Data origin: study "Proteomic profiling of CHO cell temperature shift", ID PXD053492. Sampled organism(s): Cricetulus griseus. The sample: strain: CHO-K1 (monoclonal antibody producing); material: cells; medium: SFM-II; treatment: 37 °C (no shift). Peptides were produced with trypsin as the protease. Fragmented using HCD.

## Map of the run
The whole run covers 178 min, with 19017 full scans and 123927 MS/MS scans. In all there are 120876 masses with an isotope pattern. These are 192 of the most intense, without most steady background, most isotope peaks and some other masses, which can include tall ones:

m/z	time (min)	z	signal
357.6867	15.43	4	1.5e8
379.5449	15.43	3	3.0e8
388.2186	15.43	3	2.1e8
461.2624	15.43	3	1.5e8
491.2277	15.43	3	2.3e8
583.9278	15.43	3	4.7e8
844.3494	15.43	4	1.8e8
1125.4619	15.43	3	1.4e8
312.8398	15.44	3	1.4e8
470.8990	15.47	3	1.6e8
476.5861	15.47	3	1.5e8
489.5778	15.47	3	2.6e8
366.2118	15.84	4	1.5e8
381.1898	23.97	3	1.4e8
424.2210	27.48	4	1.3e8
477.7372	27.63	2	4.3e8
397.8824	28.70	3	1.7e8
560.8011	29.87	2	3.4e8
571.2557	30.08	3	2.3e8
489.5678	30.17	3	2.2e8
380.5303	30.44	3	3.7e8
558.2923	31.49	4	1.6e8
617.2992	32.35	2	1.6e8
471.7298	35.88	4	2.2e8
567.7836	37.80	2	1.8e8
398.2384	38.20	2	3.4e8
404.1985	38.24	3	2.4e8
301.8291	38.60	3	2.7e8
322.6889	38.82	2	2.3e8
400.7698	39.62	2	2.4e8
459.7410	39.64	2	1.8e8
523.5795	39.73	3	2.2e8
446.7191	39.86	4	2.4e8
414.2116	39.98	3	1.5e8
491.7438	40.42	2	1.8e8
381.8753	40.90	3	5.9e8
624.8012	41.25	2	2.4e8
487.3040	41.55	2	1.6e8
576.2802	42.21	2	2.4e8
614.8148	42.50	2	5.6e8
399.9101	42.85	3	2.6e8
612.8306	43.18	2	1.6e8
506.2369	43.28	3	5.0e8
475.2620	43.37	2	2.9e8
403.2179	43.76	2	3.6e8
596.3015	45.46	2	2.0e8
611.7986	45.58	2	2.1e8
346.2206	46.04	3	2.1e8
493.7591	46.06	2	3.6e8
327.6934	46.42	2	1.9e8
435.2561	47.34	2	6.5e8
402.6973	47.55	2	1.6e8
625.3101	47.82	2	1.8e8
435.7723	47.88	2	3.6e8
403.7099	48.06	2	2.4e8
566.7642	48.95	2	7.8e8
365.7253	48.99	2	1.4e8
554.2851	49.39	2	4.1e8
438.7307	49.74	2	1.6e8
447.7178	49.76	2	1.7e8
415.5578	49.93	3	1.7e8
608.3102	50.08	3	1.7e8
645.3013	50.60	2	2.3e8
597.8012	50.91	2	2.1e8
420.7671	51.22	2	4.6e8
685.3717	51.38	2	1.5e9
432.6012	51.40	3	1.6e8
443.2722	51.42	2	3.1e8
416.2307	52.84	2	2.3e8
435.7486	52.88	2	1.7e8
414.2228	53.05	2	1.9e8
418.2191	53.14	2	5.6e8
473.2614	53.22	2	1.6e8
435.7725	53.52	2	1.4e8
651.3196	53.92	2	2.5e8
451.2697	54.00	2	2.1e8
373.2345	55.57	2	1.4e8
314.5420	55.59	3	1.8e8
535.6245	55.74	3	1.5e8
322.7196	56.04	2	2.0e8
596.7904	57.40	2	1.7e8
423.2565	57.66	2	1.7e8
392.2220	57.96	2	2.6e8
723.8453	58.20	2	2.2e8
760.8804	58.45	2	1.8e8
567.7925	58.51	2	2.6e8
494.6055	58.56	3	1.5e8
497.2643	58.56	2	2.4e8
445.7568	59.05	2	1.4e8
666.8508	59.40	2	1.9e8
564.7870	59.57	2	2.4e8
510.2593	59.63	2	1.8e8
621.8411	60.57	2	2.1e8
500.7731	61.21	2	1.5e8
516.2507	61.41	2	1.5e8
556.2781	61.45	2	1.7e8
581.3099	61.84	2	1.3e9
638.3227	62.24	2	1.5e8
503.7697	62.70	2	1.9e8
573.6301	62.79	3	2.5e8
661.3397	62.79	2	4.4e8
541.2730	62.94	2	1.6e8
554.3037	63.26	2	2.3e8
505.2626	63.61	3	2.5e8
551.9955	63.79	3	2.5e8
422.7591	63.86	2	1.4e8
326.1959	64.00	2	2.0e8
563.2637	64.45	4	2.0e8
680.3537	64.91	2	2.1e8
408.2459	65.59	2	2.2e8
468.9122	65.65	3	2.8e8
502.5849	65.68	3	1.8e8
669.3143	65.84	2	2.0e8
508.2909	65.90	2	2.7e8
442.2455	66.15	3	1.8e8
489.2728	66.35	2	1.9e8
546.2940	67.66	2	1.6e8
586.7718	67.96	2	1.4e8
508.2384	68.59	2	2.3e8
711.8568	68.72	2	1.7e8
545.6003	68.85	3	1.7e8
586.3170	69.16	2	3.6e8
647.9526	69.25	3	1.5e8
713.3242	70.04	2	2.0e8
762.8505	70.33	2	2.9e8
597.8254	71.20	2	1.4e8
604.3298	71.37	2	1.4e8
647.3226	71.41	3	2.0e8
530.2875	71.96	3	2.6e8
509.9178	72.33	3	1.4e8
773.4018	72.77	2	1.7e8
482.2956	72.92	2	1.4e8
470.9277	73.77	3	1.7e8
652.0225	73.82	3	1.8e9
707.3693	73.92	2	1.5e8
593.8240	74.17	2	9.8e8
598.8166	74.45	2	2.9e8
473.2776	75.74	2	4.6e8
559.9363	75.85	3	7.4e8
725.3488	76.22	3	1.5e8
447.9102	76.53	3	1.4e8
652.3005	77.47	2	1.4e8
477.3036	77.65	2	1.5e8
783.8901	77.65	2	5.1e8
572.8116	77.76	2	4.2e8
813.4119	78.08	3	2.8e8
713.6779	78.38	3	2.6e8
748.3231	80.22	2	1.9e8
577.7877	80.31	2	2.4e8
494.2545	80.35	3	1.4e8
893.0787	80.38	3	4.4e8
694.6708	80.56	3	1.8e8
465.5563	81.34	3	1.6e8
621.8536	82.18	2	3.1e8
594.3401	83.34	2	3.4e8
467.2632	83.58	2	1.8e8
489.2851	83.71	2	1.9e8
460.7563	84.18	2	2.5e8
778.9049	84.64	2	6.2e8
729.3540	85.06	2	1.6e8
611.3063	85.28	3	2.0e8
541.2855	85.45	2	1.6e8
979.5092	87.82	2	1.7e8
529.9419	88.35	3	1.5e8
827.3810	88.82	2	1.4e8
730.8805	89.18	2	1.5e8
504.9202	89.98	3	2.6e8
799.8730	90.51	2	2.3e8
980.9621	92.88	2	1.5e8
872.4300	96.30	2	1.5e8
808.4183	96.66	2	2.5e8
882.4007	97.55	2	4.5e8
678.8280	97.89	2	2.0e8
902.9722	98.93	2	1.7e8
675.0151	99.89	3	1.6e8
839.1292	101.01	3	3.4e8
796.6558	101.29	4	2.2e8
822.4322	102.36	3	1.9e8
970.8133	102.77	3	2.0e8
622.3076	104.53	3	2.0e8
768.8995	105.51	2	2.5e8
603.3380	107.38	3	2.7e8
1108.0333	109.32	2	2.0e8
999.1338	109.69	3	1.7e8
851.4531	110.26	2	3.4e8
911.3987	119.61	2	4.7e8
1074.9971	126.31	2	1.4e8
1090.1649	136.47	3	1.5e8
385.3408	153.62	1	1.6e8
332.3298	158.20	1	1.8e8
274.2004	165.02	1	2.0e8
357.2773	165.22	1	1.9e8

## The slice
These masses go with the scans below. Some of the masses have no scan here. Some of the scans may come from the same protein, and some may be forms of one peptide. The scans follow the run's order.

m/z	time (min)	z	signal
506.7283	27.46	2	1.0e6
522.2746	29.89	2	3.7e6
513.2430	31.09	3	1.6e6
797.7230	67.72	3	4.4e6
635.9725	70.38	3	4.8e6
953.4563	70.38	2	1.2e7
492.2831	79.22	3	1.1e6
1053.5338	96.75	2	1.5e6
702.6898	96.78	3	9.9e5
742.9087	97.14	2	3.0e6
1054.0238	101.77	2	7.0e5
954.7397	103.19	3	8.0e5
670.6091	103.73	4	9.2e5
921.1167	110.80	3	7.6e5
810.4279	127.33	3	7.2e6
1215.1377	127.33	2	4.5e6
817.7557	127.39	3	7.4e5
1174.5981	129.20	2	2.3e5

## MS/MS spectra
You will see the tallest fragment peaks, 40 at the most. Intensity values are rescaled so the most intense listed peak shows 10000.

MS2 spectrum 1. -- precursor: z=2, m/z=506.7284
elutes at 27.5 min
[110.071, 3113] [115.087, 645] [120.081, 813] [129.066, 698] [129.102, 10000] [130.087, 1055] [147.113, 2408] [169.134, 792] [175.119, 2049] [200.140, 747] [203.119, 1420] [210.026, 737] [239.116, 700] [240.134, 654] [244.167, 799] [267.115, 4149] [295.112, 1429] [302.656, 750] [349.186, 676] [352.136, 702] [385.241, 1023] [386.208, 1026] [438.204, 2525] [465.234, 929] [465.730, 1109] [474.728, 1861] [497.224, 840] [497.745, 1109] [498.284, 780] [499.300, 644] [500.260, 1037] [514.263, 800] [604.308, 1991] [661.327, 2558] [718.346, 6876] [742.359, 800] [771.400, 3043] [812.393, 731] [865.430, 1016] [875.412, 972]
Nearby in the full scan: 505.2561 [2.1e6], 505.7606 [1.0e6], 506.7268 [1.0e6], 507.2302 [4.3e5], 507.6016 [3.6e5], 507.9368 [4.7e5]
Match: M(+15.99)FGGPGTSSR, 99%
Protein: Vimentin (Vim, G3HHR3)
Assigned peaks:
mz,ion
175.119,y1
349.186,y3
604.308,y6
302.656,y6++
661.327,y7
718.346,y8
865.430,y9
295.112,b2
352.136,b3
267.115,a2
474.728,precursor-CH4SO++
120.081,immonium F

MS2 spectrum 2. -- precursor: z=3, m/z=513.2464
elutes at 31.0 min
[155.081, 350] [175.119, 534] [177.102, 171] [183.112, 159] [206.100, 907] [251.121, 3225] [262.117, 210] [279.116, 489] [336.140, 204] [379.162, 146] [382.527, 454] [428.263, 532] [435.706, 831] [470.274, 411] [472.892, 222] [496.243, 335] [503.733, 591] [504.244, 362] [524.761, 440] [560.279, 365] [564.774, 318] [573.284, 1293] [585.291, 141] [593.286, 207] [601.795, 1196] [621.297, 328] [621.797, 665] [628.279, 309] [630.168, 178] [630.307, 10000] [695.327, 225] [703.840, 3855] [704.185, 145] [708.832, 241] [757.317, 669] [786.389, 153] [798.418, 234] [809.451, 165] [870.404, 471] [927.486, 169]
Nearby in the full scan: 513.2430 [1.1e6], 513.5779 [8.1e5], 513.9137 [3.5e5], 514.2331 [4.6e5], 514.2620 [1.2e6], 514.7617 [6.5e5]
Match: MFGGPGTSSRPSSNR, 90%
Protein: Vimentin (Vim, G3HHR3)
Assigned peaks:
mz,ion
175.119,y1
560.279,y5
496.243,y9++
524.761,y10++
573.284,y11++
601.795,y12++
630.307,y13++
703.840,y14++
279.116,b2
336.140,b3
786.389,y7-NH3
564.774,y11-NH3++
593.286,y12-NH3++
621.297,y13-H2O++
621.797,y13-NH3++
695.327,y14-NH3++
251.121,a2
155.081,int. GP
262.117,int. FGG

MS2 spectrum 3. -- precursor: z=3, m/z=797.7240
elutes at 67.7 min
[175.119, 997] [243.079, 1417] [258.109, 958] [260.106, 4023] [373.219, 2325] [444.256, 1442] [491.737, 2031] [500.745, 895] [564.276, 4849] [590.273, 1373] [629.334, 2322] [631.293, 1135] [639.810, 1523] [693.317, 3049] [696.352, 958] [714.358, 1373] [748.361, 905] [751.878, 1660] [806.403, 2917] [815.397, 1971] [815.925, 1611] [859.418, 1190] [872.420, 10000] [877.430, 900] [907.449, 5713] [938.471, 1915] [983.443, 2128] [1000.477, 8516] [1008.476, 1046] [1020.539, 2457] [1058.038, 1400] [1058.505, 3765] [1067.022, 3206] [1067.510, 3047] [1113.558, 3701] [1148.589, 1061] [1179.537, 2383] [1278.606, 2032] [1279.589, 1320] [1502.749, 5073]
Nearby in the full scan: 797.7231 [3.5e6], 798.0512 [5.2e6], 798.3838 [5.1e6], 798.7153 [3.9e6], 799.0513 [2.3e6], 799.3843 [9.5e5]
Match: EEVKEVYMGNVIQGGEGQAPTR, 99%
Protein: Acetyl-CoA acetyltransferase, mitochondrial (Acat1, G3I0C8)
Assigned peaks:
mz,ion
175.119,y1
373.219,y3
444.256,y4
629.334,y6
815.397,y8
872.420,y9
1000.477,y10
500.745,y10++
1113.558,y11
1067.022,y20++
714.358,b6
877.430,b7
1008.476,b8
1179.537,b10
590.273,b10++
1278.606,b11
639.810,b11++
696.352,b12++
1058.505,b20++
983.443,y10-NH3
491.737,y10-H2O++
1058.038,y20-H2O++
859.418,b7-H2O
631.293,b11-NH3++
1502.749,b13-NH3
751.878,b13-NH3++
Another precursor seems to contribute: MQQENMKPQEQLTLEPYER (3+), giving b2 260.106, y4 564.276, y5 693.317, y6 806.403, y7 907.449, y8 1020.539, y9 1148.589

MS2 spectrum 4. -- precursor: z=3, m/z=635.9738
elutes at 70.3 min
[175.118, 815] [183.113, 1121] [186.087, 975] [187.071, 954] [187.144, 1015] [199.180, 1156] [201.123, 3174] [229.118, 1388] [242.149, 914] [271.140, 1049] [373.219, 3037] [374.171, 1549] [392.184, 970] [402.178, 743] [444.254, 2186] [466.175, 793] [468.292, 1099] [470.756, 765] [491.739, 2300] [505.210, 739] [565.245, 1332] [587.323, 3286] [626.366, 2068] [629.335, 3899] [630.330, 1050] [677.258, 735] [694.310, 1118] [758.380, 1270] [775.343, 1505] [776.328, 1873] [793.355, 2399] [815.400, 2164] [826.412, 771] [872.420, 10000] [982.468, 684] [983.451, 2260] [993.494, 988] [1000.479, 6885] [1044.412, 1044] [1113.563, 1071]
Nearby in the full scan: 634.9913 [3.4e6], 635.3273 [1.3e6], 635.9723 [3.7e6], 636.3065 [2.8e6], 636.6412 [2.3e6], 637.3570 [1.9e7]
Relative to scan 3, the neutral mass is about 485.25 Da lighter. Recurring here: scan 3's y1, y3, y4, y6, y8, y9, y10 and y11. Moved by the same mass: that scan's b7 to 392.184 (b3 here), b11 to 793.355 (b7 here).
Match: EVYMGNVIQGGEGQAPTR, 99%
Protein: Acetyl-CoA acetyltransferase, mitochondrial (Acat1, G3I0C8)
Assigned peaks:
mz,ion
175.118,y1
373.219,y3
444.254,y4
629.335,y6
758.380,y7
815.400,y8
872.420,y9
1000.479,y10
1113.563,y11
229.118,b2
392.184,b3
793.355,b7
982.468,y10-H2O
983.451,y10-NH3
491.739,y10-H2O++
374.171,b3-H2O
505.210,b4-H2O
677.258,b6-NH3
775.343,b7-H2O
776.328,b7-NH3
201.123,a2
186.087,int. QG
187.071,int. GE
242.149,int. IQ
271.140,int. GNV
402.178,int. MGNV
466.175,int. YMGN

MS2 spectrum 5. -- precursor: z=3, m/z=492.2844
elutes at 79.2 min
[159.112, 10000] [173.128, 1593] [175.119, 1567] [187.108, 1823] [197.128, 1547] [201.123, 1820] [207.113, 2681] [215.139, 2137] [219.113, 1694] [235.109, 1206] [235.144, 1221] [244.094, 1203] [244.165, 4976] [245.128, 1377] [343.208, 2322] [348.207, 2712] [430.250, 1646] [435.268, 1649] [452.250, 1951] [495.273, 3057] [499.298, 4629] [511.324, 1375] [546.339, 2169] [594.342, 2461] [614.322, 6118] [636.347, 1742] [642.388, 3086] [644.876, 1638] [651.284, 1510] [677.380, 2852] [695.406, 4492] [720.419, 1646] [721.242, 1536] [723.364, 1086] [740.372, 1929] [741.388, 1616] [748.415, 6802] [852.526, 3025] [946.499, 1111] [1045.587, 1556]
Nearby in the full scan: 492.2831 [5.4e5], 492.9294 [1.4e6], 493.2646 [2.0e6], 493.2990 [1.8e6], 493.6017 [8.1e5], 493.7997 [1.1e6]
Match: SVPFIHVPSPAVPK, 90%
Protein: Leucine-rich repeat and calponin homology domain-containing protein 4 (Lrch4, A0A3L7HPC6)
Assigned peaks:
mz,ion
244.165,y2
511.324,y5
695.406,y7
348.207,y7++
644.876,y12++
187.108,b2
430.250,b8-H2O++
159.112,a2
452.250,int. PSPAV
495.273,int. PFIH
594.342,int. PFIHV

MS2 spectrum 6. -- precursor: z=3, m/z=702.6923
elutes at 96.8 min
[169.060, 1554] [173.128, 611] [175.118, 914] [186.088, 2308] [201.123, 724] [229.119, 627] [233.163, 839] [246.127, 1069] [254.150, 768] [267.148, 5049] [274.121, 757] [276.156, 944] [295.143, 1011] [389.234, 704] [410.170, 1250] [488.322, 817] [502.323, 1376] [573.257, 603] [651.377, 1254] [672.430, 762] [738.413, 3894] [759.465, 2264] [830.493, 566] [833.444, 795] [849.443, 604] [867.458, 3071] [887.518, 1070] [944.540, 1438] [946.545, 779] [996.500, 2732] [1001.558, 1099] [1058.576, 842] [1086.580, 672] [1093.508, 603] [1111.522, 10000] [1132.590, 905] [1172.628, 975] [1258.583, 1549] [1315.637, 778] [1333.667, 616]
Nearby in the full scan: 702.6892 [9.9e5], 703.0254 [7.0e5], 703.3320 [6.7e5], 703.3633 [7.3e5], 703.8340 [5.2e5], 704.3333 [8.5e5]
Match: GQFGLASIC(+57.02)NGGGGASAVLIEK, 99%
Protein: Acetyl-CoA acetyltransferase, mitochondrial (Acat1, G3I0C8)
Assigned peaks:
mz,ion
276.156,y2
389.234,y3
502.323,y4
672.430,y6
759.465,y7
830.493,y8
887.518,y9
944.540,y10
1001.558,y11
1058.576,y12
1172.628,y13
186.088,b2
1315.637,y14-NH3
169.060,b2-NH3
Another precursor seems to contribute: FFDEESYSLLR (2+), giving y1 175.118, b2 295.143, b3 410.170, y4 488.322, y5 651.377, y6 738.413, y7 867.458, y8 996.500, y9 1111.522

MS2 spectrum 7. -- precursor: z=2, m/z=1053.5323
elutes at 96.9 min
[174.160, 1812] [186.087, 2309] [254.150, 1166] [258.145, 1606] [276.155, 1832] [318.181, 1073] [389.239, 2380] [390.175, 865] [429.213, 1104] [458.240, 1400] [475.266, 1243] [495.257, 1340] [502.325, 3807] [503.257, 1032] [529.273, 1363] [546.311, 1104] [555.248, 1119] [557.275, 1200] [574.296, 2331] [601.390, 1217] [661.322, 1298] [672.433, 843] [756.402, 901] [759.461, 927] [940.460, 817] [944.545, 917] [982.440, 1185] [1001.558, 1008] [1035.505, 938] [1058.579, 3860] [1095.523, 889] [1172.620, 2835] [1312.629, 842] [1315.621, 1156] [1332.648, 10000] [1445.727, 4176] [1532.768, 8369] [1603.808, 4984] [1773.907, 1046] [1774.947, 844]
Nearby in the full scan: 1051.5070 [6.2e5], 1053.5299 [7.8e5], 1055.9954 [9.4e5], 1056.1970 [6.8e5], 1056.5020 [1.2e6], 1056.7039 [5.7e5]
The same neutral mass as scan 6, at another charge and at about the same time. The peaks in common include scan 6's y3, y4, y6, y7, y10, y11, y12 and y13.
Match: GQFGLASIC(+57.02)NGGGGASAVLIEK, 99%
Protein: Acetyl-CoA acetyltransferase, mitochondrial (Acat1, G3I0C8)
Assigned peaks:
mz,ion
276.155,y2
389.239,y3
502.325,y4
601.390,y5
672.433,y6
759.461,y7
944.545,y10
1001.558,y11
1058.579,y12
1172.620,y13
1332.648,y14
1445.727,y15
1532.768,y16
1603.808,y17
1773.907,y19
186.087,b2
390.175,b4
503.257,b5
574.296,b6
661.322,b7
258.145,y2-H2O
1315.621,y14-NH3
557.275,b6-NH3
756.402,b8-H2O
475.266,a5
318.181,int. FGL

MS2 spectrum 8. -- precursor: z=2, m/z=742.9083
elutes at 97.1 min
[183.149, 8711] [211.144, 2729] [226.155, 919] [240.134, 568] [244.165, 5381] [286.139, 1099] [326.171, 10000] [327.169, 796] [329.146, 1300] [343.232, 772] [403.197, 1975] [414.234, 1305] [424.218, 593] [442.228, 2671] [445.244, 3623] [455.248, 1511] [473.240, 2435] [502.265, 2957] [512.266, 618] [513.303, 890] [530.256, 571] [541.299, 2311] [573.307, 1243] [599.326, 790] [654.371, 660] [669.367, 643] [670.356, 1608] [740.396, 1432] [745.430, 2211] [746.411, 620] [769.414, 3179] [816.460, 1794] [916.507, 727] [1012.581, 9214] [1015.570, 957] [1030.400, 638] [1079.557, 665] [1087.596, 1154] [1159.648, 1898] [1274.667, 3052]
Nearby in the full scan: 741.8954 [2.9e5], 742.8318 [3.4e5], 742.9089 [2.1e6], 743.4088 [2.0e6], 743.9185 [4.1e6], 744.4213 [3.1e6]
Match: PIDFPVAPAYAVPK, 99%
Protein: Acetyl-CoA acetyltransferase, mitochondrial (Acat1, G3I0C8)
Assigned peaks:
mz,ion
244.165,y2
343.232,y3
745.430,y7
816.460,y8
1012.581,y10
1159.648,y11
1274.667,y12
211.144,b2
326.171,b3
473.240,b4
740.396,b7
226.155,y2-H2O
183.149,a2
445.244,a4
240.134,int. APA
403.197,int. APAY
502.265,int. PAYAV

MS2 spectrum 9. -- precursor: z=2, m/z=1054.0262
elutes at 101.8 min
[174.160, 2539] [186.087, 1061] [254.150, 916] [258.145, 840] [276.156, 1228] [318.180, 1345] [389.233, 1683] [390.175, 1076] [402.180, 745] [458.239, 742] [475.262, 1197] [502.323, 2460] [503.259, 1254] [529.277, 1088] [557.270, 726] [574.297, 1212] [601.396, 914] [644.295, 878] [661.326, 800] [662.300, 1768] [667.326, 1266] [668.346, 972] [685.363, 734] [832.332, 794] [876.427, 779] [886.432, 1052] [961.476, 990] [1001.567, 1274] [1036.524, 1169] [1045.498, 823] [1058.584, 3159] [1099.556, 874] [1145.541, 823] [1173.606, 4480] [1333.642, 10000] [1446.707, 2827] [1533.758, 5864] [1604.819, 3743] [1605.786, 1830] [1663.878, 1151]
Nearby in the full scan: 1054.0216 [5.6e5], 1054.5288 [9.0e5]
Compared with scan 6, the neutral mass is about 0.98 Da heavier. Shared peaks include scan 6's b2, y2, y3, y4, y11 and y12. Shifted by that mass: that scan's y13 to 1173.606.
Match: GQFGLASIC(+57.02)N(+0.98)GGGGASAVLIEK, 99%
Protein: Acetyl-CoA acetyltransferase, mitochondrial (Acat1, G3I0C8)
Assigned peaks:
mz,ion
276.156,y2
389.233,y3
502.323,y4
601.396,y5
1001.567,y11
1058.584,y12
1173.606,y13
1333.642,y14
667.326,y14++
1446.707,y15
1533.758,y16
1604.819,y17
961.476,y20++
186.087,b2
390.175,b4
503.259,b5
574.297,b6
661.326,b7
258.145,y2-H2O
557.270,b6-NH3
644.295,b7-NH3
475.262,a5
1045.498,precursor-NH3++
318.180,int. FGL

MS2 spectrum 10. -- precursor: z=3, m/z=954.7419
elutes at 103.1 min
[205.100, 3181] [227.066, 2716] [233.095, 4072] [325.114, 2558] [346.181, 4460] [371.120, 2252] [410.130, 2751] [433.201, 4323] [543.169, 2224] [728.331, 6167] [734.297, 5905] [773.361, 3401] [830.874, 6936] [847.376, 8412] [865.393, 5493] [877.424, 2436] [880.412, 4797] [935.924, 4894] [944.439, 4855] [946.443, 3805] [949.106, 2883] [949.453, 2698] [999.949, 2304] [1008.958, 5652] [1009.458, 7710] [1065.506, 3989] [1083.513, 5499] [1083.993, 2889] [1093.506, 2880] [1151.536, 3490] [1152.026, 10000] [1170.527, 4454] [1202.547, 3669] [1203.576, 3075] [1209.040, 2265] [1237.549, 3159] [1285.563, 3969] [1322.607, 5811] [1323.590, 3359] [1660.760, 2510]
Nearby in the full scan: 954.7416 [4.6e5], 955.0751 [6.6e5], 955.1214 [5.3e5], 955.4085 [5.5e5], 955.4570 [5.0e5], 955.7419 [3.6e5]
Match: EDGSGDGDLEQVDFIDSHVLGEDEER, 99%
Protein: Leucine-rich repeat and calponin homology domain-containing protein 4 (Lrch4, A0A3L7HPC6)
Assigned peaks:
mz,ion
433.201,y3
734.297,y6
847.376,y7
946.443,y8
1083.513,y9
1170.527,y10
1285.563,y11
773.361,y13++
1660.760,y14
830.874,y14++
880.412,y15++
944.439,y16++
1008.958,y17++
1065.506,y18++
1151.536,y20++
1209.040,y21++
1237.549,y22++
935.924,y16-NH3++
999.949,y17-H2O++
227.066,b2-H2O
371.120,b4-H2O
543.169,b6-H2O
1009.458,y17++ 13C

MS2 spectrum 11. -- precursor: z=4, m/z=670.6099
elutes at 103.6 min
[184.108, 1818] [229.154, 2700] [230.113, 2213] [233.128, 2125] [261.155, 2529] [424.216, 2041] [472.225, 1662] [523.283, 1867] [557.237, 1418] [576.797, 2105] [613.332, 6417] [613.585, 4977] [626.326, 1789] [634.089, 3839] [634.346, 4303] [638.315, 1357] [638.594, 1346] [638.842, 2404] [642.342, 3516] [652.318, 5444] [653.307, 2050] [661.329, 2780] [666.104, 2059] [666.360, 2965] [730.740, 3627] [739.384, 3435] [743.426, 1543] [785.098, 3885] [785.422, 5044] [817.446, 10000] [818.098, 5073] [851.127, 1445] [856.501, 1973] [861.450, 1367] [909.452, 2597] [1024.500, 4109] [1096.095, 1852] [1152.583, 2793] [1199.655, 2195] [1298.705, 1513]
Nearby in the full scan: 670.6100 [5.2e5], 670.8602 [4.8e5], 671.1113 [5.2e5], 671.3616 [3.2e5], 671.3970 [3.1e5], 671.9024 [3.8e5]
Match: GATPYGGIKLEDLIVKDGLTDVYNK, 99%
Protein: Acetyl-CoA acetyltransferase, mitochondrial (Acat1, G3I0C8)
Assigned peaks:
mz,ion
261.155,y2
424.216,y3
523.283,y4
638.315,y5
909.452,y8
1024.500,y9
1152.583,y10
576.797,y10++
626.326,y11++
861.450,y15++
730.740,y20+++
785.098,y21+++
817.446,y22+++
613.332,y22++++
851.127,y23+++
638.594,y23++++
230.113,b3
472.225,b5-H2O
666.104,precursor-H2O++++
666.360,precursor-NH3++++
613.585,y22++++ 13C
638.842,y23++++ 13C

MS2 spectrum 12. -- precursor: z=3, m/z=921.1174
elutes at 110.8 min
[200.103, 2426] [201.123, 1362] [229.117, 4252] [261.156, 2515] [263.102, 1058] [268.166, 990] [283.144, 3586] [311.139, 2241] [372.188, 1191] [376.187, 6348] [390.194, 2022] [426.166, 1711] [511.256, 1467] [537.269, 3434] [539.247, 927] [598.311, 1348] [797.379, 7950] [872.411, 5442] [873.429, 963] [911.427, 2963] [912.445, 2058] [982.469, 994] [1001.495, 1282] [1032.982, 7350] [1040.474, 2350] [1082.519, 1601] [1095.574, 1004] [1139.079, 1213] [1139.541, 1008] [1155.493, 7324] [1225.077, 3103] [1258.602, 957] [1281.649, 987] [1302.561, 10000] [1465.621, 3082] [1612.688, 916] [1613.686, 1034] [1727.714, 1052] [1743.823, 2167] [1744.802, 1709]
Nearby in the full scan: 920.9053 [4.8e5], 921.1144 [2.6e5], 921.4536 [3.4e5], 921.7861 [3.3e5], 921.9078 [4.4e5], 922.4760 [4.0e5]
Match: GAALGDLVPSHPPGFSPC(+57.02)PAEDLFPGR, 90%
Protein: Leucine-rich repeat and calponin homology domain-containing protein 4 (Lrch4, A0A3L7HPC6)
Assigned peaks:
mz,ion
1001.495,y9
1258.602,y11
1743.823,y16
872.411,y16++
1032.982,y19++
1082.519,y20++
1139.079,y21++
1225.077,y23++
1281.649,y24++
200.103,b3
598.311,b7
Another precursor seems to contribute: IDFYFDENPYFENK (2+), giving b2 229.117, y2 261.156, b3 376.187, y4 537.269, b4 539.247, y6 797.379, y7 911.427, y8 1040.474, y9 1155.493, y10 1302.561, y11 1465.621, y12 1612.688, y13 1727.714

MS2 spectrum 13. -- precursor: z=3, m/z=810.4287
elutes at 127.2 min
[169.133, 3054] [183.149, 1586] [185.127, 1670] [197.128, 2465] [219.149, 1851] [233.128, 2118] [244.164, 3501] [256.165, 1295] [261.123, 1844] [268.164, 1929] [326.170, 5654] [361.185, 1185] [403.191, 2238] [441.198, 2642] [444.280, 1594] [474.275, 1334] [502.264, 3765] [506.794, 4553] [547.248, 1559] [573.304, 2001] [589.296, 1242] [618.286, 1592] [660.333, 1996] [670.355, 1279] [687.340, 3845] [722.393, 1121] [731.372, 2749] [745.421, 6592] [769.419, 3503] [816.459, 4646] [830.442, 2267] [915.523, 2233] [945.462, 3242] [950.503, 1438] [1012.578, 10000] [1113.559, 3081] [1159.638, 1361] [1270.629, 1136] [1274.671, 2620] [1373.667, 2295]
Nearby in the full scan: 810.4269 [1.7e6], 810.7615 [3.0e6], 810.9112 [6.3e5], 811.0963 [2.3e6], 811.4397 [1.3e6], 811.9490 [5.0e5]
Against scan 8, this peptide measures about 944.46 Da heavier. Recurring here: scan 8's y2, y7, y8, y10, y11 and y12. Shifted by that mass: that scan's b3 to 1270.629 (b13 here).
Match: IAAFADAAVDPIDFPVAPAYAVPK, 99%
Protein: Acetyl-CoA acetyltransferase, mitochondrial (Acat1, G3I0C8)
Assigned peaks:
mz,ion
244.164,y2
745.421,y7
816.459,y8
915.523,y9
1012.578,y10
506.794,y10++
1159.638,y11
1274.671,y12
185.127,b2
256.165,b3
474.275,b5
589.296,b6
660.333,b7
731.372,b8
830.442,b9
945.462,b10
1270.629,b13
169.133,int. PV-CO
197.128,int. PV
268.164,int. PVA
326.170,int. DPI
361.185,int. AAFA
441.198,int. DPID
502.264,int. PAYAV
Another precursor seems to contribute: FVPYYDLFMPSLK (2+), giving y4 444.280, y8 950.503, y9 1113.559, y11 1373.667

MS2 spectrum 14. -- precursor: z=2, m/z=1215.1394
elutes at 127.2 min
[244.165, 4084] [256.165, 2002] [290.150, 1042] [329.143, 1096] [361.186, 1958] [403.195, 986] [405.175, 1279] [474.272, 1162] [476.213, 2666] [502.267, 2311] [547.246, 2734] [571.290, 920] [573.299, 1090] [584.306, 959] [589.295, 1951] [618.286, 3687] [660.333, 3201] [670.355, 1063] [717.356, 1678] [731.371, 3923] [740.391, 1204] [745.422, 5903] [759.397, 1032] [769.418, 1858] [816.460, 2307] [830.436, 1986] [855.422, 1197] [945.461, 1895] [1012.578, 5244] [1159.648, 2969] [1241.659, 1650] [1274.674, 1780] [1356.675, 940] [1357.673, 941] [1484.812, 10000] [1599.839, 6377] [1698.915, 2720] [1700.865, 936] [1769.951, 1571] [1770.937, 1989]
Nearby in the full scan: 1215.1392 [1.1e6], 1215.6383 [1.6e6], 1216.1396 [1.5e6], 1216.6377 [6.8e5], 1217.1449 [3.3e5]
Same neutral mass as scan 13, in a different charge state and at about the same time. Recurring here: scan 13's b9, b10, y2, y7, y8, y10, y11 and y12.
Match: IAAFADAAVDPIDFPVAPAYAVPK, 99%
Protein: Acetyl-CoA acetyltransferase, mitochondrial (Acat1, G3I0C8)
Assigned peaks:
mz,ion
244.165,y2
745.422,y7
816.460,y8
1012.578,y10
1159.648,y11
1274.674,y12
1484.812,y14
1599.839,y15
1698.915,y16
1769.951,y17
256.165,b3
474.272,b5
589.295,b6
660.333,b7
731.371,b8
830.436,b9
945.461,b10
571.290,b6-H2O
290.150,int. AAF
329.143,int. ADAA
361.186,int. AAFA
403.195,int. APAY
405.175,int. AFAD
502.267,int. PAYAV

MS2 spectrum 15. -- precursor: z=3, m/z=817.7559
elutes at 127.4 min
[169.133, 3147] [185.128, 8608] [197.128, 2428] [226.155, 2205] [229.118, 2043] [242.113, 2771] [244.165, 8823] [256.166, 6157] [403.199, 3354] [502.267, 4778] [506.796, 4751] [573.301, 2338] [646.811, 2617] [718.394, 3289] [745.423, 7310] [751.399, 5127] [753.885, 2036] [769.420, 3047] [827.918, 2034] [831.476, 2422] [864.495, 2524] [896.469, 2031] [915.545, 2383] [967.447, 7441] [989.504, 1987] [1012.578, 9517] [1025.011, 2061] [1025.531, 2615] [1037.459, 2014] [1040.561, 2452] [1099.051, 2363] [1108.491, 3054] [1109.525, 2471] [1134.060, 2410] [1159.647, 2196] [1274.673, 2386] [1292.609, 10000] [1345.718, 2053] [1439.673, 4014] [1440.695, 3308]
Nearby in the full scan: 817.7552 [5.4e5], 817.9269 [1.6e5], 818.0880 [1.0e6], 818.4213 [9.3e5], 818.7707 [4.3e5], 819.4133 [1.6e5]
Compared with scan 13, this peptide measures about 21.98 Da heavier. Shared peaks include that scan's b2, b3, y2, y7, y10, y10++, y11 and y12. Moved by the same mass: that scan's b10 to 967.447, b13 to 1292.609.
Match: IAAFADAAVDPIDFPVAPAYAVPK plus a sodium ion in place of a proton (+21.982 Da), site not determined, 90%
Protein: Acetyl-CoA acetyltransferase, mitochondrial (Acat1, G3I0C8)
Assigned peaks:
mz,ion
244.165,y2
745.423,y7
1012.578,y10
506.796,y10++
1159.647,y11
1274.673,y12
896.469,y17++
989.504,y19++
1025.011,y20++
1134.060,y22++
185.128,b2
256.166,b3
967.447,b10
1292.609,b13
1439.673,b14
226.155,y2-H2O
169.133,int. PV-CO
197.128,int. PV
229.118,int. ID
403.199,int. APAY
502.267,int. PAYAV

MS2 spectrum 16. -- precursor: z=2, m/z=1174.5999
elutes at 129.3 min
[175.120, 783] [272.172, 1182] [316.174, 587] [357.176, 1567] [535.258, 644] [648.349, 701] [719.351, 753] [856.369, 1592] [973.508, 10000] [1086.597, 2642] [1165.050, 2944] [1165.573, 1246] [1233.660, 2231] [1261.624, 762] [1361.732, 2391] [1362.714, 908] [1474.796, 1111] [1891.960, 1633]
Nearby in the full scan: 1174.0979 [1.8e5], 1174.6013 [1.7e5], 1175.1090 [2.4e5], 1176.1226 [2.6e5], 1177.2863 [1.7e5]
Match: QLDVSSNELQFLPVELC(+57.02)SLR with an M+1 precursor, 99%
Protein: Leucine-rich repeat and calponin homology domain-containing protein 4 (Lrch4, A0A3L7HPC6)
Assigned peaks:
mz,ion
175.120,y1
535.258,y4
648.349,y5
973.508,y8
1086.597,y9
1233.660,y10
1361.732,y11
1474.796,y12
1891.960,y16
357.176,b3
1261.624,b11
856.369,b8-NH3
1165.573,precursor-NH3++

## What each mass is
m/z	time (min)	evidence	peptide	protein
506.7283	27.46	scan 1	M(+15.99)FGGPGTSSR	Vim
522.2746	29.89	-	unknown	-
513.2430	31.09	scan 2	MFGGPGTSSRPSSNR	Vim
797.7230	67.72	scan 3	EEVKEVYMGNVIQGGEGQAPTR	Acat1
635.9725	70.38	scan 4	EVYMGNVIQGGEGQAPTR	Acat1
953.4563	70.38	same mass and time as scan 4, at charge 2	EVYMGNVIQGGEGQAPTR	Acat1
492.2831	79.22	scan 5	SVPFIHVPSPAVPK	Lrch4
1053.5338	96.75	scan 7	GQFGLASIC(+57.02)NGGGGASAVLIEK	Acat1
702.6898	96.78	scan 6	GQFGLASIC(+57.02)NGGGGASAVLIEK	Acat1
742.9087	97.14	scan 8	PIDFPVAPAYAVPK	Acat1
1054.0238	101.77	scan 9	GQFGLASIC(+57.02)N(+0.98)GGGGASAVLIEK	Acat1
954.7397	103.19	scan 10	EDGSGDGDLEQVDFIDSHVLGEDEER	Lrch4
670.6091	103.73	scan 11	GATPYGGIKLEDLIVKDGLTDVYNK	Acat1
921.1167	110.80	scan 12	GAALGDLVPSHPPGFSPC(+57.02)PAEDLFPGR	Lrch4
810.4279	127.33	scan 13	IAAFADAAVDPIDFPVAPAYAVPK	Acat1
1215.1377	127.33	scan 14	IAAFADAAVDPIDFPVAPAYAVPK	Acat1
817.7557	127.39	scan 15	IAAFADAAVDPIDFPVAPAYAVPK + a sodium ion in place of a proton (+21.982 Da) (site open)	Acat1
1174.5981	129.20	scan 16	QLDVSSNELQFLPVELC(+57.02)SLR with an M+1 precursor	Lrch4

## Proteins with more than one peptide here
- Scans 1 and 2: 2 peptides of Vimentin (Vim, G3HHR3). These scans cover residues 14-28 of its 466 residues.
- Scans 3, 4, 6, 7, 8, 9, 11, 13, 14 and 15: 6 peptides of Acetyl-CoA acetyltransferase, mitochondrial (Acat1, G3I0C8). These scans cover residues 81-102, 163-187, 309-332 and 402-423 of its 424 residues.
- Scans 5, 10, 12 and 16: 4 peptides of Leucine-rich repeat and calponin homology domain-containing protein 4 (Lrch4, A0A3L7HPC6). These scans cover residues 163-182, 266-292, 343-368 and 580-593 of its 682 residues.